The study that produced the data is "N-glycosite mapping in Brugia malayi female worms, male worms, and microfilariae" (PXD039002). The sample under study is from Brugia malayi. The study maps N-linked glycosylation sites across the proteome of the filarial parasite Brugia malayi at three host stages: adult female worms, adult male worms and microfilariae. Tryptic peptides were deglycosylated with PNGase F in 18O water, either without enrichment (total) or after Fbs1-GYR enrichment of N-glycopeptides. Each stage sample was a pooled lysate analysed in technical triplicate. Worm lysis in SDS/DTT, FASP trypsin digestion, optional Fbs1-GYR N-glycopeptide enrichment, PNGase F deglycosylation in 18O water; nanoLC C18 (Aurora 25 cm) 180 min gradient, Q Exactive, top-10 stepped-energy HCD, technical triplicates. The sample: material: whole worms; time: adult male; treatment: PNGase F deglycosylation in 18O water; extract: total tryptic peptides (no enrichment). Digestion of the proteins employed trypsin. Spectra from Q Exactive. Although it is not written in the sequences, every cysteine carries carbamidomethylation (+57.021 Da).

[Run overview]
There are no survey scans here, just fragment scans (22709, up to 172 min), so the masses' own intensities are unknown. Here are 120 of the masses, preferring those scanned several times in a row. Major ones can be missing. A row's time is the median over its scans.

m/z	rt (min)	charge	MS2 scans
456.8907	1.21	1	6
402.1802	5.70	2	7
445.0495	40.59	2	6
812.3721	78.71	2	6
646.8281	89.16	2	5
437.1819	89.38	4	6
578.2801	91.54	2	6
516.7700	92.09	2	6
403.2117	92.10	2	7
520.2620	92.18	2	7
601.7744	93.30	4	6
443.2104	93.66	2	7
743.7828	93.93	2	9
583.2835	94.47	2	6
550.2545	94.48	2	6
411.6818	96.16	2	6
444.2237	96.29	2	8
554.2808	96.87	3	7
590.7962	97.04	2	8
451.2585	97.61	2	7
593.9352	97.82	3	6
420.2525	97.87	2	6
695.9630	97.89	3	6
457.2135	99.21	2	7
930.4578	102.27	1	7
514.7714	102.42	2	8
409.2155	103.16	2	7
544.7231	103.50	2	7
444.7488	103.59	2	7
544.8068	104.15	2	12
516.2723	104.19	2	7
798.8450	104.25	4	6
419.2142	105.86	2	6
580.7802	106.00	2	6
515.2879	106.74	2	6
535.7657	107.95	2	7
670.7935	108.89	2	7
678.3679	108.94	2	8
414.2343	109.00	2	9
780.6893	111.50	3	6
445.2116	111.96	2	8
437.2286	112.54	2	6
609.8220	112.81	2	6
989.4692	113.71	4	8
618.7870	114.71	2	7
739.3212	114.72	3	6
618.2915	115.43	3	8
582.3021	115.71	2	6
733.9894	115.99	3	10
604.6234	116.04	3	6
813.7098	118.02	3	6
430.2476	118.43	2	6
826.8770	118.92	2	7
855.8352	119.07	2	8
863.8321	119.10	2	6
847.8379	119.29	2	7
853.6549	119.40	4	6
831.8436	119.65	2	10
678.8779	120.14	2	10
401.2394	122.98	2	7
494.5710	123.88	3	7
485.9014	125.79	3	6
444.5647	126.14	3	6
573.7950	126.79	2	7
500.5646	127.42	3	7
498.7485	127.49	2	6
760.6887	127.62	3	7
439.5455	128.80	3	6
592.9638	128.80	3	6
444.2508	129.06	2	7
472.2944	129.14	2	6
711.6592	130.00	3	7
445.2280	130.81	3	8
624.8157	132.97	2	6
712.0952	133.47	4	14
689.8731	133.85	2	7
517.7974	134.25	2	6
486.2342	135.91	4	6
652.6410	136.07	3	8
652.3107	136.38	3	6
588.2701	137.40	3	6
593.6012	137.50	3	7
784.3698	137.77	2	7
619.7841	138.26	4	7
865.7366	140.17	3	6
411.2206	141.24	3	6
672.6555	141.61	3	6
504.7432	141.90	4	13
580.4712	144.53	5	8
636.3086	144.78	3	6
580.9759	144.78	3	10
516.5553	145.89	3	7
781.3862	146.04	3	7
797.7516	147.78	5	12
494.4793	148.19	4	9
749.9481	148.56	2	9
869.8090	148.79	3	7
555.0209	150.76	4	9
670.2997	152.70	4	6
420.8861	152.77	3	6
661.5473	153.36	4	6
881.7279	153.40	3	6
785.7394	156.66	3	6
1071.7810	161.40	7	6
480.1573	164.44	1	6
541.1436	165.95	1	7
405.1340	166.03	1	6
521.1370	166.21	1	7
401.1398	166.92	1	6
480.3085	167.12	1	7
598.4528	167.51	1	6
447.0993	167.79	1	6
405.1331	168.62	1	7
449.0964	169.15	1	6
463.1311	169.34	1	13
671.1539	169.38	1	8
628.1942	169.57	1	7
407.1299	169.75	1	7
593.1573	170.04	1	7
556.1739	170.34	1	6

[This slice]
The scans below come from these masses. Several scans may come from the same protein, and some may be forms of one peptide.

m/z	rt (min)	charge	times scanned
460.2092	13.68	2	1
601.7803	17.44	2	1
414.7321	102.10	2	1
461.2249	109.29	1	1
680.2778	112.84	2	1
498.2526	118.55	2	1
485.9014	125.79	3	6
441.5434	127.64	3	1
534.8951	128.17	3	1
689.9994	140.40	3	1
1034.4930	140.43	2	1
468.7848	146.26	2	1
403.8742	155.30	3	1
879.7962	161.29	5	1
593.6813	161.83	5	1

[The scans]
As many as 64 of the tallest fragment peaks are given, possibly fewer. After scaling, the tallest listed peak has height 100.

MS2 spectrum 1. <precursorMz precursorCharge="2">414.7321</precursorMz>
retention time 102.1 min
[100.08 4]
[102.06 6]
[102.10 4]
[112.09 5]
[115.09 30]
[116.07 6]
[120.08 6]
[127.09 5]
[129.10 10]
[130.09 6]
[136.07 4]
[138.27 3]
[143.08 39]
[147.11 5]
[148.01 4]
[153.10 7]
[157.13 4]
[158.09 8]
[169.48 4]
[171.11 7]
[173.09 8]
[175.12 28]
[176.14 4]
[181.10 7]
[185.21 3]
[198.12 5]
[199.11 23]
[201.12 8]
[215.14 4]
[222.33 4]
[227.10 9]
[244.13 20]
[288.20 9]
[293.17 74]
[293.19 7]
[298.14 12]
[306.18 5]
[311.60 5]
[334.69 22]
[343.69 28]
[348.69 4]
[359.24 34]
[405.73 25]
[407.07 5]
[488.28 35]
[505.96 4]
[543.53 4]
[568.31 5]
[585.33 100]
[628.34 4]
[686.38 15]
Labelled peaks: y1 +R = 175.12; y2 +L = 288.20; y3 +A = 359.24; y4 +E = 488.28; y5 +P = 585.33; y5^2 = 293.17; y6 +T = 686.38; y6^2 = 343.69; b2 +AA = 143.08; b3 +T = 244.13; y1-NH3 = 158.09; y5-NH3 = 568.31; y6-H2O^2 = 334.69; a2 = 115.09; precursor-H2O^2 = 405.73; internal TP-CO = 171.11; internal AT = 173.09; internal TP-H2O = 181.10; internal TP = 199.11; internal PE = 227.10; internal PEA = 298.14; imm(E) = 102.06; imm(R-NH3) = 112.09
Leading candidate: AATPEALR
Est. probability: 99%
Source protein: Choline O-acetyltransferase (bma-cha-1, A0A0H5SEW5)

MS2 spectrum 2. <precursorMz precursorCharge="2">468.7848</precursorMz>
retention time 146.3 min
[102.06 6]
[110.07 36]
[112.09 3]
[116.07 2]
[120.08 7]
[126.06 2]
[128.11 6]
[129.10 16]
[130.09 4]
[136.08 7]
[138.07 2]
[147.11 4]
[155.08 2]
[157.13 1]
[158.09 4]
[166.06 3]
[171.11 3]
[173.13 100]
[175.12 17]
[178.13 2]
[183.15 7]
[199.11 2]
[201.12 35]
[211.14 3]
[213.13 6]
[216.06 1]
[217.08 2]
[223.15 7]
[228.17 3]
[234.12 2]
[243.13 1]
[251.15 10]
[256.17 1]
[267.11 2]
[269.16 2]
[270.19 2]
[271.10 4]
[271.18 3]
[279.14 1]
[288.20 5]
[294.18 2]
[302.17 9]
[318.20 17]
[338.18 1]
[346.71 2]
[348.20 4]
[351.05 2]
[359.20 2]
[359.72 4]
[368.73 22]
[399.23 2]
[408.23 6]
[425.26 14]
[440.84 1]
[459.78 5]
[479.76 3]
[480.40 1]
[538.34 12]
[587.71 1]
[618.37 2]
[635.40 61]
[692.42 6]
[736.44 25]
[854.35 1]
Labelled peaks: y1 +R = 175.12; y2 +L = 288.20; y3 +H = 425.26; y4 +L = 538.34; y5 +P = 635.40; y5^2 = 318.20; y6 +T = 736.44; y6^2 = 368.73; b2 +SI = 201.12; b3 +T = 302.17; y1-NH3 = 158.09; y2-H2O = 270.19; y2-NH3 = 271.18; y3-NH3 = 408.23; y5-NH3 = 618.37; y6-H2O^2 = 359.72; a2 = 173.13; precursor-H2O^2 = 459.78; internal TP-CO = 171.11; internal PL-CO = 183.15; internal TP = 199.11; internal PL = 211.14; internal LH-CO = 223.15; internal LH = 251.15; internal PLH = 348.20; imm(H) = 110.07; imm(R-NH3) = 112.09
Leading candidate: SITPLHLR
Est. probability: 99%
Source protein: Choline O-acetyltransferase (bma-cha-1, A0A0H5SEW5)

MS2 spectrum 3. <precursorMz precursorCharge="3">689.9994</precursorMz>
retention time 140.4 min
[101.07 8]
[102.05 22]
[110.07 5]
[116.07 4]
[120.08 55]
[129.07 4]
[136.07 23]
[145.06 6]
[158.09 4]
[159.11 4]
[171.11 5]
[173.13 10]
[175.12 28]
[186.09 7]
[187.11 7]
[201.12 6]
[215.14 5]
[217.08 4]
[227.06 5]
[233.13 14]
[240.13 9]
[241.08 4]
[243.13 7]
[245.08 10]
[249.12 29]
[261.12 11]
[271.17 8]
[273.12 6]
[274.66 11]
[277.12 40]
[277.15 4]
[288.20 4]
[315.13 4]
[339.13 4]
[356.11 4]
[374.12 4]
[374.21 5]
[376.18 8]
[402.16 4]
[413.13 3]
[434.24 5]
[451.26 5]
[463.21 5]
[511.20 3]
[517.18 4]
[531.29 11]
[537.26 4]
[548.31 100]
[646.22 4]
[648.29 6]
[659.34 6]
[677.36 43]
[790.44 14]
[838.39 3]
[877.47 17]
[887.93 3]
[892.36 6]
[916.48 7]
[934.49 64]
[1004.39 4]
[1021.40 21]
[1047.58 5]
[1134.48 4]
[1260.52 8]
Labelled peaks: y1 +R = 175.12; y2 +L = 288.20; y3 +Y = 451.26; y4 +P = 548.31; y4^2 = 274.66; y5 +E = 677.36; y6 +I = 790.44; y7 +S = 877.47; y8 +G = 934.49; y9 +I = 1047.58; b2 +FE = 277.12; b3 +V = 376.18; b4 +S = 463.21; b6 +GQ = 648.29; b8 +ED = 892.36; b9 +E = 1021.40; b10 +I = 1134.48; y1-NH3 = 158.09; y2-NH3 = 271.17; y3-NH3 = 434.24; y4-NH3 = 531.29; y5-H2O = 659.34; y8-H2O = 916.48; y15-NH3^2 = 838.39; b12-H2O = 1260.52; a2 = 249.12; internal SG = 145.06; internal VS-CO = 159.11; internal IG = 171.11; internal SI-CO = 173.13; internal GQ = 186.09; internal VS = 187.11; internal SI = 201.12; internal EI-CO = 215.14; internal ED-CO = 217.08; internal ED-H2O = 227.06; internal PY-CO = 233.13; internal EI = 243.13; internal ED = 245.08; internal PY = 261.12; internal SGQ = 273.12; internal YL = 277.15; internal GQE = 315.13; internal EDE-H2O = 356.11; internal EDE = 374.12; internal PYL = 374.21; internal SGQE = 402.16; imm(Q) = 101.07; imm(E) = 102.05; imm(F) = 120.08; imm(Y) = 136.07
Leading candidate: FEVSGQEDEIGSIEPYLR
Est. probability: 99%
Source protein: Bm9346 (bma-ttr-17.4, A0A0J9XRW3)

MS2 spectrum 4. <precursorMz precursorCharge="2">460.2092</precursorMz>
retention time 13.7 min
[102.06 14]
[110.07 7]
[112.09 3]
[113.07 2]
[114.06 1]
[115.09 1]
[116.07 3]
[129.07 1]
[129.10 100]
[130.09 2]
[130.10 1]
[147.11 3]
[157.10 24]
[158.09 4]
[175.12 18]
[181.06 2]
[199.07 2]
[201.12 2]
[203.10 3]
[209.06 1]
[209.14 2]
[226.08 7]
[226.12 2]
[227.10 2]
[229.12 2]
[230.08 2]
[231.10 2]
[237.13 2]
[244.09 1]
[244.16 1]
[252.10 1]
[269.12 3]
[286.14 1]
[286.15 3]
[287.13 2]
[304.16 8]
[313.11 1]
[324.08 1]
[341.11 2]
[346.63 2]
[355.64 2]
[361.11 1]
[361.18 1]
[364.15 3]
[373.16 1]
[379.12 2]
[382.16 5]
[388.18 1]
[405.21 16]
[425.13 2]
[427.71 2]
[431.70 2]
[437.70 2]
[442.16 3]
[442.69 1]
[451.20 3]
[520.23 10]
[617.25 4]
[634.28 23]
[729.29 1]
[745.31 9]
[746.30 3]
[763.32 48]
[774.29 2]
Labelled peaks: y1 +R = 175.12; y2 +E = 304.16; y3 +T = 405.21; y4 +D = 520.23; y5 +N = 634.28; y6 +E = 763.32; y6^2 = 382.16; y7^2 +V = 431.70; b2 +GV = 157.10; b3 +E = 286.14; y1-NH3 = 158.09; y2-H2O = 286.15; y2-NH3 = 287.13; y3-NH3 = 388.18; y5-NH3 = 617.25; y6-NH3 = 746.30; y6-H2O^2 = 373.16; a2 = 129.10; precursor-H2O^2 = 451.20; internal VE-CO = 201.12; internal TE-CO = 203.10; internal EN-H2O = 226.08; internal VE = 229.12; internal ND = 230.08; internal TE = 231.10; internal EN = 244.09; imm(E) = 102.06; imm(R-NH3) = 112.09
Leading candidate: GVENDTER
Est. probability: 99%
Source protein: Bm4103 (Bm4103, A0A1I9GCJ8)

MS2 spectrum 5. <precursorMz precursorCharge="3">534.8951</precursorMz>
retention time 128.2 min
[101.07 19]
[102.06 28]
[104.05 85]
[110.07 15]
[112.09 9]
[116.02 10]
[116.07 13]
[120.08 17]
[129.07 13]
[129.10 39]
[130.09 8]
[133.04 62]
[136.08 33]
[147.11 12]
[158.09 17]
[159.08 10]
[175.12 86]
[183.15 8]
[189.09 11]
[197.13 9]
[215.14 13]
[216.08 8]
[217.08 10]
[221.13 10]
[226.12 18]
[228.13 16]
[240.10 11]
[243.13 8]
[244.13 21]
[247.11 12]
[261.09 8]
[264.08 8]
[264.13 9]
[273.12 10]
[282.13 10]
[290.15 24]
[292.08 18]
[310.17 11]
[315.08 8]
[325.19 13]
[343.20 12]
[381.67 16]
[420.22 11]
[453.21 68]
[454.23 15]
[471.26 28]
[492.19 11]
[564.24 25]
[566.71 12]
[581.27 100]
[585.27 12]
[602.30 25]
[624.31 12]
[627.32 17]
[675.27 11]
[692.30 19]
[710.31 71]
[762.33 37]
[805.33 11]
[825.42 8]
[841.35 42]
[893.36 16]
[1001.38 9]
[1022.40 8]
Labelled peaks: y1 +R = 175.12; y2 +D = 290.15; y3 +Y = 453.21; y4 +Q = 581.27; y5 +E = 710.31; y6 +M = 841.35; y7 +C = 1001.38; y8^2 +M = 566.71; b2 +DK = 244.13; b3 +V = 343.20; b4 +Q = 471.26; b5 +M = 602.30; b6 +C = 762.33; b6^2 = 381.67; b7 +M = 893.36; b8 +E = 1022.40; y1-NH3 = 158.09; y2-NH3 = 273.12; y4-NH3 = 564.24; y4-H2O^2 = 282.13; y5-H2O = 692.30; y7-H2O^2 = 492.19; b2-H2O = 226.12; b3-H2O = 325.19; b4-NH3 = 454.23; b5-NH3 = 585.27; internal VQ = 228.13; internal ME = 261.09; internal MC-CO = 264.08; internal MC = 292.08; imm(Q) = 101.07; imm(E) = 102.06; imm(M) = 104.05; imm(R-NH3) = 112.09; imm(C(cam)) = 133.04; imm(Y) = 136.08
Leading candidate: DKVQMCMEQYDR
Est. probability: 98%
Source protein: Choline O-acetyltransferase (bma-cha-1, A0A0H5SEW5)

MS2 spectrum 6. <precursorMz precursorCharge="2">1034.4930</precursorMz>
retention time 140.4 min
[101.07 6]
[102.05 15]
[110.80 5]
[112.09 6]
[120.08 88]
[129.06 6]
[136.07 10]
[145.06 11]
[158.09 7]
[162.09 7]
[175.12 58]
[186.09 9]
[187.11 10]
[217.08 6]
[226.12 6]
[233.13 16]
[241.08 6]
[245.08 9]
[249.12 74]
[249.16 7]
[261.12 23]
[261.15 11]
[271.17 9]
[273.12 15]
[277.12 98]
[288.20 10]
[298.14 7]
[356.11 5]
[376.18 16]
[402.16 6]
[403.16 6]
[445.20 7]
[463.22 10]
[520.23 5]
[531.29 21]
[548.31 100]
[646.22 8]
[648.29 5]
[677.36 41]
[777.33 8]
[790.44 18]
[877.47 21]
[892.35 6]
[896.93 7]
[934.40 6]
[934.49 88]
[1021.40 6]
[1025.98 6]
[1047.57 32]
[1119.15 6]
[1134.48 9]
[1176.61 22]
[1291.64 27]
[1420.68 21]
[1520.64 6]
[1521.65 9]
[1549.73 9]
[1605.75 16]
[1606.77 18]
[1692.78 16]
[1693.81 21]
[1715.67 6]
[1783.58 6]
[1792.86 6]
Same neutral mass as scan 3, in a different charge state and at about the same time. The peaks in common include that scan's y1, y2, y4, y5, y6, y7, y8 and y9.
Labelled peaks: y1 +R = 175.12; y2 +L = 288.20; y4 +PY = 548.31; y5 +E = 677.36; y6 +I = 790.44; y7 +S = 877.47; y8 +G = 934.49; y9 +I = 1047.57; y10 +E = 1176.61; y11 +D = 1291.64; y12 +E = 1420.68; y14 +GQ = 1605.75; y15 +S = 1692.78; b2 +FE = 277.12; b3 +V = 376.18; b4 +S = 463.22; b5 +G = 520.23; b6 +Q = 648.29; b7 +E = 777.33; b8 +D = 892.35; b9 +E = 1021.40; b10 +I = 1134.48; y1-NH3 = 158.09; y2-NH3 = 271.17; y4-NH3 = 531.29; b4-H2O = 445.20; a2 = 249.12; precursor-NH3^2 = 1025.98; internal SG = 145.06; internal GQ = 186.09; internal VS = 187.11; internal ED-CO = 217.08; internal PY-CO = 233.13; internal ED = 245.08; internal PY = 261.12; internal SGQ = 273.12; internal SGQE = 402.16; imm(Q) = 101.07; imm(E) = 102.05; imm(R-NH3) = 112.09; imm(F) = 120.08; imm(Y) = 136.07
Leading candidate: FEVSGQEDEIGSIEPYLR
Est. probability: 99%
Source protein: Bm9346 (bma-ttr-17.4, A0A0J9XRW3)

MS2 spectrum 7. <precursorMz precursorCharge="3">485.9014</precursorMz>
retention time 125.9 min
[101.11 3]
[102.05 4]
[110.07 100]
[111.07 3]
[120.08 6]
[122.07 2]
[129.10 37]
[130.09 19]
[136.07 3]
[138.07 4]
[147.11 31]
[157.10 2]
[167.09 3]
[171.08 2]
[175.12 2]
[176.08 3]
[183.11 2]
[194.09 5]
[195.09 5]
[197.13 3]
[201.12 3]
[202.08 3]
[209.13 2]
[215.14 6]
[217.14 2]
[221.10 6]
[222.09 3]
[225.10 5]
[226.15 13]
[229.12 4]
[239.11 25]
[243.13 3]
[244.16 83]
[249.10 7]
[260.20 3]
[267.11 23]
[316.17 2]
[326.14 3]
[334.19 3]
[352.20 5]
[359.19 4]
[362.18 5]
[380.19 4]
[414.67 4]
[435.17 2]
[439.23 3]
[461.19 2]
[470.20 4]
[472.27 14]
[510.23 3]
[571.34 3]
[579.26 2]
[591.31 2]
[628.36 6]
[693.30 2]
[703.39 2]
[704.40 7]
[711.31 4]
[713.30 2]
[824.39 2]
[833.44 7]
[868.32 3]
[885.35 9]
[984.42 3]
Labelled peaks: y1 +K = 147.11; y2 +P = 244.16; y3 +D = 359.19; y4 +I = 472.27; y5 +V = 571.34; y6 +G = 628.36; b2 +IT = 215.14; b3 +H = 352.20; b4 +S = 439.23; b6 +CN = 713.30; b7^2 +D = 414.67; b8 +G = 885.35; b9 +V = 984.42; y1-H2O = 129.10; y1-NH3 = 130.09; y2-H2O = 226.15; b2-H2O = 197.13; b3-H2O = 334.19; b8-NH3 = 868.32; internal GV = 157.10; internal ID-CO = 201.12; internal TH-H2O = 221.10; internal HS = 225.10; internal ID = 229.12; internal TH = 239.11; internal THS = 326.14; imm(K) = 101.11; imm(H) = 110.07
Leading candidate: ITHSCNDGVIDPK
Est. probability: 99%
Source protein: Bm9346 (bma-ttr-17.4, A0A0J9XRW3)

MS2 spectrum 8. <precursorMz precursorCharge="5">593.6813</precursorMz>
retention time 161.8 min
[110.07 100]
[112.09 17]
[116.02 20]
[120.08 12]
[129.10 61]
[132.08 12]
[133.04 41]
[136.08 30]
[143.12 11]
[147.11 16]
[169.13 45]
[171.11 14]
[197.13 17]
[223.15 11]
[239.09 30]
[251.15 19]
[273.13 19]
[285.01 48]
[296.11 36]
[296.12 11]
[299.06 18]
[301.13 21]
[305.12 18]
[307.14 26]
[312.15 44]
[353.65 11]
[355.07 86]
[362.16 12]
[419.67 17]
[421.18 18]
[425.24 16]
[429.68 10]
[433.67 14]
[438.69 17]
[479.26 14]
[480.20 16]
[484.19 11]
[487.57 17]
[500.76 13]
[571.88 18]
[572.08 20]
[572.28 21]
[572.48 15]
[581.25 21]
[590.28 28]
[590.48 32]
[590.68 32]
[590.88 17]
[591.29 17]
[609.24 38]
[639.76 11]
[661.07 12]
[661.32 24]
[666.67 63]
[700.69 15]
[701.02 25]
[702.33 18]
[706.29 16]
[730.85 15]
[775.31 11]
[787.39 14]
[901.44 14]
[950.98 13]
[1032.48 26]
Labelled peaks: y1 +K = 147.11; y2 +C = 307.14; y3 +N = 421.18; y5 +GI = 591.29; y9 = 1032.48; y12^2 +HYK = 730.85; y12^3 = 487.57; y13^2 +L = 787.39; y15^2 +DI = 901.44; y16^2 +V = 950.98; y17^3 +P = 666.67; b3 +CYR = 480.20; b4 +E = 609.24; b4^2 = 305.12; b5 +P = 706.29; b5^2 = 353.65; b6^2 +C = 433.67; b7^2 +T = 484.19; b10^2 +PVD = 639.76; y1-H2O = 129.10; y10-NH3^2 = 572.28; b4-H2O^2 = 296.12; a1 = 133.04; a2 = 296.11; a4 = 581.25; precursor-NH3^5 = 590.28; internal GI-CO = 143.12; internal PV-CO = 169.13; internal GI = 171.11; internal PV = 197.13; internal LH-CO = 223.15; internal LH = 251.15; internal HY-CO = 273.13; internal HY = 301.13; internal PVD = 312.15; internal PVDI = 425.24; internal DILH = 479.26; imm(H) = 110.07; imm(R-NH3) = 112.09; imm(Y) = 136.08; precursor-NH3^5 isotope = 590.48; precursor-NH3^5 2nd isotope = 590.68; precursor-NH3^5 3rd isotope = 590.88
Leading candidate: CYREPCTPVDILHYKPTDQGINCK
Est. probability: 99%
Source protein: Choline O-acetyltransferase (bma-cha-1, A0A0H5SEW5)

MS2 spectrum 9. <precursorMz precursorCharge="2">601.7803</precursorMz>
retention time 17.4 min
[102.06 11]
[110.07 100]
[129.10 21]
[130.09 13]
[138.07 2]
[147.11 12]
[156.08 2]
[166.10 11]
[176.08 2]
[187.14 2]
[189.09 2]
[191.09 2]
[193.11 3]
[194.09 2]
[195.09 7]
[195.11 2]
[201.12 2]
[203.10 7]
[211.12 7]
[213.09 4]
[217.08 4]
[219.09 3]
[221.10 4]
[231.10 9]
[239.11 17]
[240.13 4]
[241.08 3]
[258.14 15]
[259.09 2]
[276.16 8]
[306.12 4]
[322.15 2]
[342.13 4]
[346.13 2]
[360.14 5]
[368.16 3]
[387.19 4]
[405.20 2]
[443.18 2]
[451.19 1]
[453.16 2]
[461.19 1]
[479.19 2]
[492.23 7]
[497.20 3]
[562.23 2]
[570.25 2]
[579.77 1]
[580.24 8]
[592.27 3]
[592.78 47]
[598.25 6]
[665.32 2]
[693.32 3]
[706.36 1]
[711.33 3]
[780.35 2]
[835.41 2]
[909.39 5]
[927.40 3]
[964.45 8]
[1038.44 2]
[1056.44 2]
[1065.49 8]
Labelled peaks: y1 +K = 147.11; y2 +E = 276.16; y3 +E = 405.20; y4 +S = 492.23; y6 +TI = 706.36; y7 +E = 835.41; y8 +E = 964.45; y9 +T = 1065.49; b2 +HT = 239.11; b3 +E = 368.16; b4 +E = 497.20; b5 +T = 598.25; b6 +I = 711.33; b8 +SE = 927.40; b9 +E = 1056.44; y1-H2O = 129.10; y1-NH3 = 130.09; y2-H2O = 258.14; y3-H2O = 387.19; b2-H2O = 221.10; b4-H2O = 479.19; b5-H2O = 580.24; b6-H2O = 693.32; b7-H2O = 780.35; b8-H2O = 909.39; b9-H2O = 1038.44; a2 = 211.12; a5 = 570.25; precursor-H2O^2 = 592.78; internal SE-CO = 189.09; internal IS = 201.12; internal TE-CO = 203.10; internal TE-H2O = 213.09; internal SE = 217.08; internal TE = 231.10; internal EE-H2O = 241.08; internal EE = 259.09; internal TEE-H2O = 342.13; internal SEE = 346.13; internal TEE = 360.14; internal TEET = 461.19; imm(E) = 102.06; imm(H) = 110.07
Leading candidate: HTEETISEEK
Est. probability: 99%
Source protein: 60S ribosomal protein L26, putative (bma-rpl-26, A0A1I9GCN2)

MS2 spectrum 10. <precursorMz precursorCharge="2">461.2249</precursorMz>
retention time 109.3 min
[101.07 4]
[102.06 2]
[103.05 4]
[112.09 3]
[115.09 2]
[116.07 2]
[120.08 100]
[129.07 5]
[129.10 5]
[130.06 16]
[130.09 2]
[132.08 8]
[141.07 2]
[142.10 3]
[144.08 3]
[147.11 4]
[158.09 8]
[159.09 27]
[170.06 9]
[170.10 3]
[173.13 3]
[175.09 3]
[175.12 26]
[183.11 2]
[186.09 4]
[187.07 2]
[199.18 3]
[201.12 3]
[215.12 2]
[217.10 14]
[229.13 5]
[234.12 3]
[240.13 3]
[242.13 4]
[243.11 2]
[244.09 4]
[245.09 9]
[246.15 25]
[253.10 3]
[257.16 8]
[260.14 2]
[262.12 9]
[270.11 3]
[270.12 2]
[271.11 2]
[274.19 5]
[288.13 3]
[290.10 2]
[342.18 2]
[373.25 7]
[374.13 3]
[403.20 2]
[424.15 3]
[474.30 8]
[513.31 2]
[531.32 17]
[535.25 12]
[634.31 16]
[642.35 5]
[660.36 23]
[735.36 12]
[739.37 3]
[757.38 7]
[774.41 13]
Labelled peaks: y1 +R = 175.12; y2 +A = 246.15; y5 +SSD = 535.25; y6 +V = 634.31; y7 +T = 735.36; b2 +WT = 288.13; y1-NH3 = 158.09; y2-NH3 = 229.13; b2-H2O = 270.12; a2 = 260.14; internal SSD = 290.10; imm(R-NH3) = 112.09; imm(W) = 159.09
Leading candidate: WTVSSDAR
Est. probability: 99%
Source protein: Choline O-acetyltransferase (bma-cha-1, A0A0H5SEW5)
Apparently also in the isolation window: FNEGTVVR (2+), giving b2 = 262.12; y2 = 274.19; y3 = 373.25; y4 = 474.30; y5 = 531.32; y6 = 660.36; y7 = 774.41

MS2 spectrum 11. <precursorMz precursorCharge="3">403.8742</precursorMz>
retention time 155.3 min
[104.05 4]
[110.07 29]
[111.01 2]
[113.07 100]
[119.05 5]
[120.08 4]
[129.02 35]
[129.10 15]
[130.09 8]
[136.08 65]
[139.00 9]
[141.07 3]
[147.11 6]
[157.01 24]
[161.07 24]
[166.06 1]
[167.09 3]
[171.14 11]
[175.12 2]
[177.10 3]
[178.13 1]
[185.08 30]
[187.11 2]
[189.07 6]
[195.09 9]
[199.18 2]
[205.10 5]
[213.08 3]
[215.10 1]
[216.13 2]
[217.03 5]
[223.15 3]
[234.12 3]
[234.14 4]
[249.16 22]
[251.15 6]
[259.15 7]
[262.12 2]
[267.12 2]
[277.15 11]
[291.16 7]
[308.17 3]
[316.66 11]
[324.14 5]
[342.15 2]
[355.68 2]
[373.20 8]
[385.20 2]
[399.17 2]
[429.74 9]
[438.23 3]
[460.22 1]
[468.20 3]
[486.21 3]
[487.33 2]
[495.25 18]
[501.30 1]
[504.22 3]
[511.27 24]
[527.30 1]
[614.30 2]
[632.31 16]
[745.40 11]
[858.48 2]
Labelled peaks: y1 +K = 147.11; y2 +S = 234.14; y3 +G = 291.16; y4 +F = 438.23; y5 +G = 495.25; y6 +H = 632.31; y6^2 = 316.66; y7 +L = 745.40; y7^2 = 373.20; y8 +L = 858.48; y8^2 = 429.74; y9^2 +Y = 511.27; b2 +GM = 189.07; y1-H2O = 129.10; y1-NH3 = 130.09; y2-H2O = 216.13; y6-H2O = 614.30; a2 = 161.07; internal HG-CO = 167.09; internal GF-CO = 177.10; internal HG = 195.09; internal GF = 205.10; internal LH-CO = 223.15; internal YL-CO = 249.16; internal LH = 251.15; internal GFG = 262.12; internal YL = 277.15; internal LHG = 308.17; internal HGF = 342.15; internal HGFG = 399.17; internal YLLH = 527.30; imm(M) = 104.05; imm(H) = 110.07; imm(F) = 120.08; imm(Y) = 136.08
Leading candidate: GMYLLHGFGSK
Est. probability: 99%
Source protein: Choline O-acetyltransferase (bma-cha-1, A0A0H5SEW5)

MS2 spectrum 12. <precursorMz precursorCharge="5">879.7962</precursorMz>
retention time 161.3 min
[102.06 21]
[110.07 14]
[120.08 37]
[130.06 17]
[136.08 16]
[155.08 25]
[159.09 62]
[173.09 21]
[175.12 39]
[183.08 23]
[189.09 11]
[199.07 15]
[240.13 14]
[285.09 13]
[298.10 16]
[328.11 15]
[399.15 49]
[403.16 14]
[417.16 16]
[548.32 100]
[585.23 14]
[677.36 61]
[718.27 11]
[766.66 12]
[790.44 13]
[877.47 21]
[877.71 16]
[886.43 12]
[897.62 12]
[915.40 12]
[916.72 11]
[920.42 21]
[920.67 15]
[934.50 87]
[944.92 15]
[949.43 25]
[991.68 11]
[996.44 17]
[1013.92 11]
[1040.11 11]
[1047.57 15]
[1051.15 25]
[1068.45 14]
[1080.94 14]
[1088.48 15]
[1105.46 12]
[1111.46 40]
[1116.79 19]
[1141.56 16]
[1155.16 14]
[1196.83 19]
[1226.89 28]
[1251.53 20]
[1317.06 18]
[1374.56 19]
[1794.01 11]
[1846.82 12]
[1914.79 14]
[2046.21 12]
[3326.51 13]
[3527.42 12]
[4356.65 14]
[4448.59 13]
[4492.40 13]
Relative to scan 3, this peptide measures about 2326.97 Da heavier. Recurring here: scan 3's y1, y4, y5, y6, y7, y8 and y9.
Labelled peaks: y1 +R = 175.12; y4 +PYL = 548.32; y5 +E = 677.36; y6 +I = 790.44; y7 +S = 877.47; y8 +G = 934.50; y9 +I = 1047.57; b4 = 417.16; b6 +WD = 718.27; b30^3 = 1116.79; b2-H2O = 183.08; b3-H2O = 298.10; b4-H2O = 399.15; b5-H2O = 585.23; a1 = 102.06; a2 = 173.09; internal DPD = 328.11; internal DTW = 403.16; imm(H) = 110.07; imm(F) = 120.08; imm(Y) = 136.08; imm(W) = 159.09
Leading candidate: EADTWDPDDSLSATHSDRN[Deamidated]GRFEVSGQEDEIGSIEPYLR
Est. probability: 55%
Next best: none of these (45%)
Source protein: Bm9346 (bma-ttr-17.4, A0A0J9XRW3), if the peptide is right

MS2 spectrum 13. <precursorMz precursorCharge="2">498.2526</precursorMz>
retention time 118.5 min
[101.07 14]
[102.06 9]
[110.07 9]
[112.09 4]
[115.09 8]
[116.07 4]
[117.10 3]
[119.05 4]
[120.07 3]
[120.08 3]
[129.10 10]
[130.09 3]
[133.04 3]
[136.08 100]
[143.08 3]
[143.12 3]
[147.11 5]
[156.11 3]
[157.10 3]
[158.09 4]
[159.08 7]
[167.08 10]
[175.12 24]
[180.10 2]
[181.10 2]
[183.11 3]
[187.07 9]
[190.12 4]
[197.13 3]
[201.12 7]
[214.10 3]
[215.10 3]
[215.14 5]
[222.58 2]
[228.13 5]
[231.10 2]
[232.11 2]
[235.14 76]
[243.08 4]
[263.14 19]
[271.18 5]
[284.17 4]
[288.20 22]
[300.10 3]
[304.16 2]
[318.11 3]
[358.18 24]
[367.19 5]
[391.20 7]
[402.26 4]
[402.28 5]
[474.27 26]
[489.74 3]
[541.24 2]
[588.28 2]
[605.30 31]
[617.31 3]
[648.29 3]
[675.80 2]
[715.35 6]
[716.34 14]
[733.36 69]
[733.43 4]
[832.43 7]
Labelled peaks: y1 +R = 175.12; y2 +I = 288.20; y4 +GE = 474.27; y5 +M = 605.30; y6 +Q = 733.36; y6^2 = 367.19; y7 +V = 832.43; b2 +YV = 263.14; b3 +Q = 391.20; y1-NH3 = 158.09; y2-NH3 = 271.18; y5-NH3 = 588.28; y6-H2O = 715.35; y6-NH3 = 716.34; y6-H2O^2 = 358.18; a2 = 235.14; precursor-NH3^2 = 489.74; internal GE-CO = 159.08; internal GE = 187.07; internal VQ = 228.13; internal MGE-H2O = 300.10; internal MGE = 318.11; imm(Q) = 101.07; imm(E) = 102.06; imm(R-NH3) = 112.09; imm(Y) = 136.08
Leading candidate: YVQMGEIR
Est. probability: 99%
Source protein: Branched-chain-amino-acid aminotransferase (Bma-bcat-1, A0A0H5S0C9)

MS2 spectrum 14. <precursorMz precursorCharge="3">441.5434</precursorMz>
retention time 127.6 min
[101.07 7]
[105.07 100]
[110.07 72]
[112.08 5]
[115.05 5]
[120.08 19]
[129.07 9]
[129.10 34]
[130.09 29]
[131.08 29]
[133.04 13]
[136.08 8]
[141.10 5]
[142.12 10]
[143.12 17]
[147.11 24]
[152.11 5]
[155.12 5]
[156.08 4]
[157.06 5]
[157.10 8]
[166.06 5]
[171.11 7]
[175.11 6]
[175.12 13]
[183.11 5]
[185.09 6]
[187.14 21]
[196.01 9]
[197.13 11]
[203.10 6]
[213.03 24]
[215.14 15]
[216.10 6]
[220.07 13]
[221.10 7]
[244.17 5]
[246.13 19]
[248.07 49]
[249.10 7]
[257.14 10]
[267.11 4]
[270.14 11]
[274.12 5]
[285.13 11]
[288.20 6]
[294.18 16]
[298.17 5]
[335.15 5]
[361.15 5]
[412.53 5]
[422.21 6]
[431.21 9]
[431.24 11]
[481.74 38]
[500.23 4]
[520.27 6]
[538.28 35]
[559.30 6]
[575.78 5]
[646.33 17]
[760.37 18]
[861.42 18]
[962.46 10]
Labelled peaks: y1 +K = 147.11; y2 +F = 294.18; y3 +H = 431.24; y4 +Q = 559.30; y5 +S = 646.33; y6 +N = 760.37; y7 +T = 861.42; y7^2 = 431.21; y8 +T = 962.46; y8^2 = 481.74; y9^2 +L = 538.28; y10^3 +C = 412.53; b2 +SC = 248.07; b3 +L = 361.15; y1-H2O = 129.10; y1-NH3 = 130.09; y7-H2O^2 = 422.21; a2 = 220.07; internal TT-CO = 175.11; internal TT-H2O = 185.09; internal LT-CO = 187.14; internal LT-H2O = 197.13; internal TT = 203.10; internal LT = 215.14; internal TN = 216.10; internal CL-CO = 246.13; internal HF-CO = 257.14; internal CL = 274.12; internal HF = 285.13; internal SQHF = 500.23; imm(Q) = 101.07; imm(H) = 110.07; imm(F) = 120.08; imm(C(cam)) = 133.04
Leading candidate: SCLTTNSQHFK
Est. probability: 99%
Source protein: Choline O-acetyltransferase (bma-cha-1, A0A0H5SEW5)

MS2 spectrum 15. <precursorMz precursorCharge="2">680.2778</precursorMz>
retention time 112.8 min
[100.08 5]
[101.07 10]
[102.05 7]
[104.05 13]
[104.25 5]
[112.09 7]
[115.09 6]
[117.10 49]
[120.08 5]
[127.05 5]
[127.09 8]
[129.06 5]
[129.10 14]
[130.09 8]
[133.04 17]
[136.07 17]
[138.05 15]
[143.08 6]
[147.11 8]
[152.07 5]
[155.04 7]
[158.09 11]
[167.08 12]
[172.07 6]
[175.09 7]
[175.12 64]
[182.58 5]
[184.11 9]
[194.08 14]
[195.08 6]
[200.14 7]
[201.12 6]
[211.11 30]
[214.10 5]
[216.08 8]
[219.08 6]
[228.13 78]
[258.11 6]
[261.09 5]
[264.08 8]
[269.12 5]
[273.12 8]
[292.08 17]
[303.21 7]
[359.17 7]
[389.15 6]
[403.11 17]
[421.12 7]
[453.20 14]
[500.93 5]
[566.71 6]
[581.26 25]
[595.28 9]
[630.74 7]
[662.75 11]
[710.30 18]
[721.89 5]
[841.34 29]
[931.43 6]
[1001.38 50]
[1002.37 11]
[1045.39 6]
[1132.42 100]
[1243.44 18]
Relative to scan 5, the neutral mass is about 243.12 Da lighter. Shared peaks include scan 5's y1, y3, y4, y5, y6, y7 and y8^2. Moved by the same mass: that scan's b4 to 228.13 (b2 here), b5 to 359.17 (b3 here).
Labelled peaks: y1 +R = 175.12; y3 +YD = 453.20; y4 +Q = 581.26; y5 +E = 710.30; y6 +M = 841.34; y7 +C = 1001.38; y8 +M = 1132.42; y8^2 = 566.71; y9^2 +Q = 630.74; b2 +VQ = 228.13; b3 +M = 359.17; y1-NH3 = 158.09; y2-NH3 = 273.12; y9-NH3 = 1243.44; b2-NH3 = 211.11; a2 = 200.14; internal EQ = 258.11; internal ME = 261.09; internal MC-CO = 264.08; internal MC = 292.08; internal MEQ = 389.15; internal CME-H2O = 403.11; internal CME = 421.12; imm(Q) = 101.07; imm(E) = 102.05; imm(M) = 104.05; imm(R-NH3) = 112.09; imm(C(cam)) = 133.04; imm(Y) = 136.07
Leading candidate: VQMCMEQYDR
Est. probability: 99%
Source protein: Choline O-acetyltransferase (bma-cha-1, A0A0H5SEW5)

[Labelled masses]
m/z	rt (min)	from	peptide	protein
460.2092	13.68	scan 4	GVENDTER	Bm4103 (A0A1I9GCJ8)
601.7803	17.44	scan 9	HTEETISEEK	bma-rpl-26
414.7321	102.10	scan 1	AATPEALR	bma-cha-1
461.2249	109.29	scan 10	WTVSSDAR	bma-cha-1
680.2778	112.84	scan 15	VQMCMEQYDR	bma-cha-1
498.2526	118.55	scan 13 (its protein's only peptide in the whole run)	YVQMGEIR	Bma-bcat-1 (rests on one peptide)
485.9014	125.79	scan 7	ITHSCNDGVIDPK	bma-ttr-17.4
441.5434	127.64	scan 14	SCLTTNSQHFK	bma-cha-1
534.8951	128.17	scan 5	DKVQMCMEQYDR	bma-cha-1
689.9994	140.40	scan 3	FEVSGQEDEIGSIEPYLR	bma-ttr-17.4
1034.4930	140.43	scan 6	FEVSGQEDEIGSIEPYLR	bma-ttr-17.4
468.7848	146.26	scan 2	SITPLHLR	bma-cha-1
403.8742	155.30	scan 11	GMYLLHGFGSK	bma-cha-1
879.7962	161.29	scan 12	EADTWDPDDSLSATHSDRN[Deamidated]GRFEVSGQEDEIGSIEPYLR (uncertain)	bma-ttr-17.4, if the peptide is right
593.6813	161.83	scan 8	CYREPCTPVDILHYKPTDQGINCK	bma-cha-1

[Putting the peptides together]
- Scans 1, 2, 5, 8, 10, 11, 14 and 15: 8 peptides of Choline O-acetyltransferase (bma-cha-1, A0A0H5SEW5). These scans cover residues 178-189, 193-216, 326-336, 397-412, 492-499 and 624-634 of its 650 residues.
- Scans 3, 6 and 7: 2 peptides of Bm9346 (bma-ttr-17.4, A0A0J9XRW3). These scans cover residues 67-97 of its 134 residues. Scan 12 may belong here too.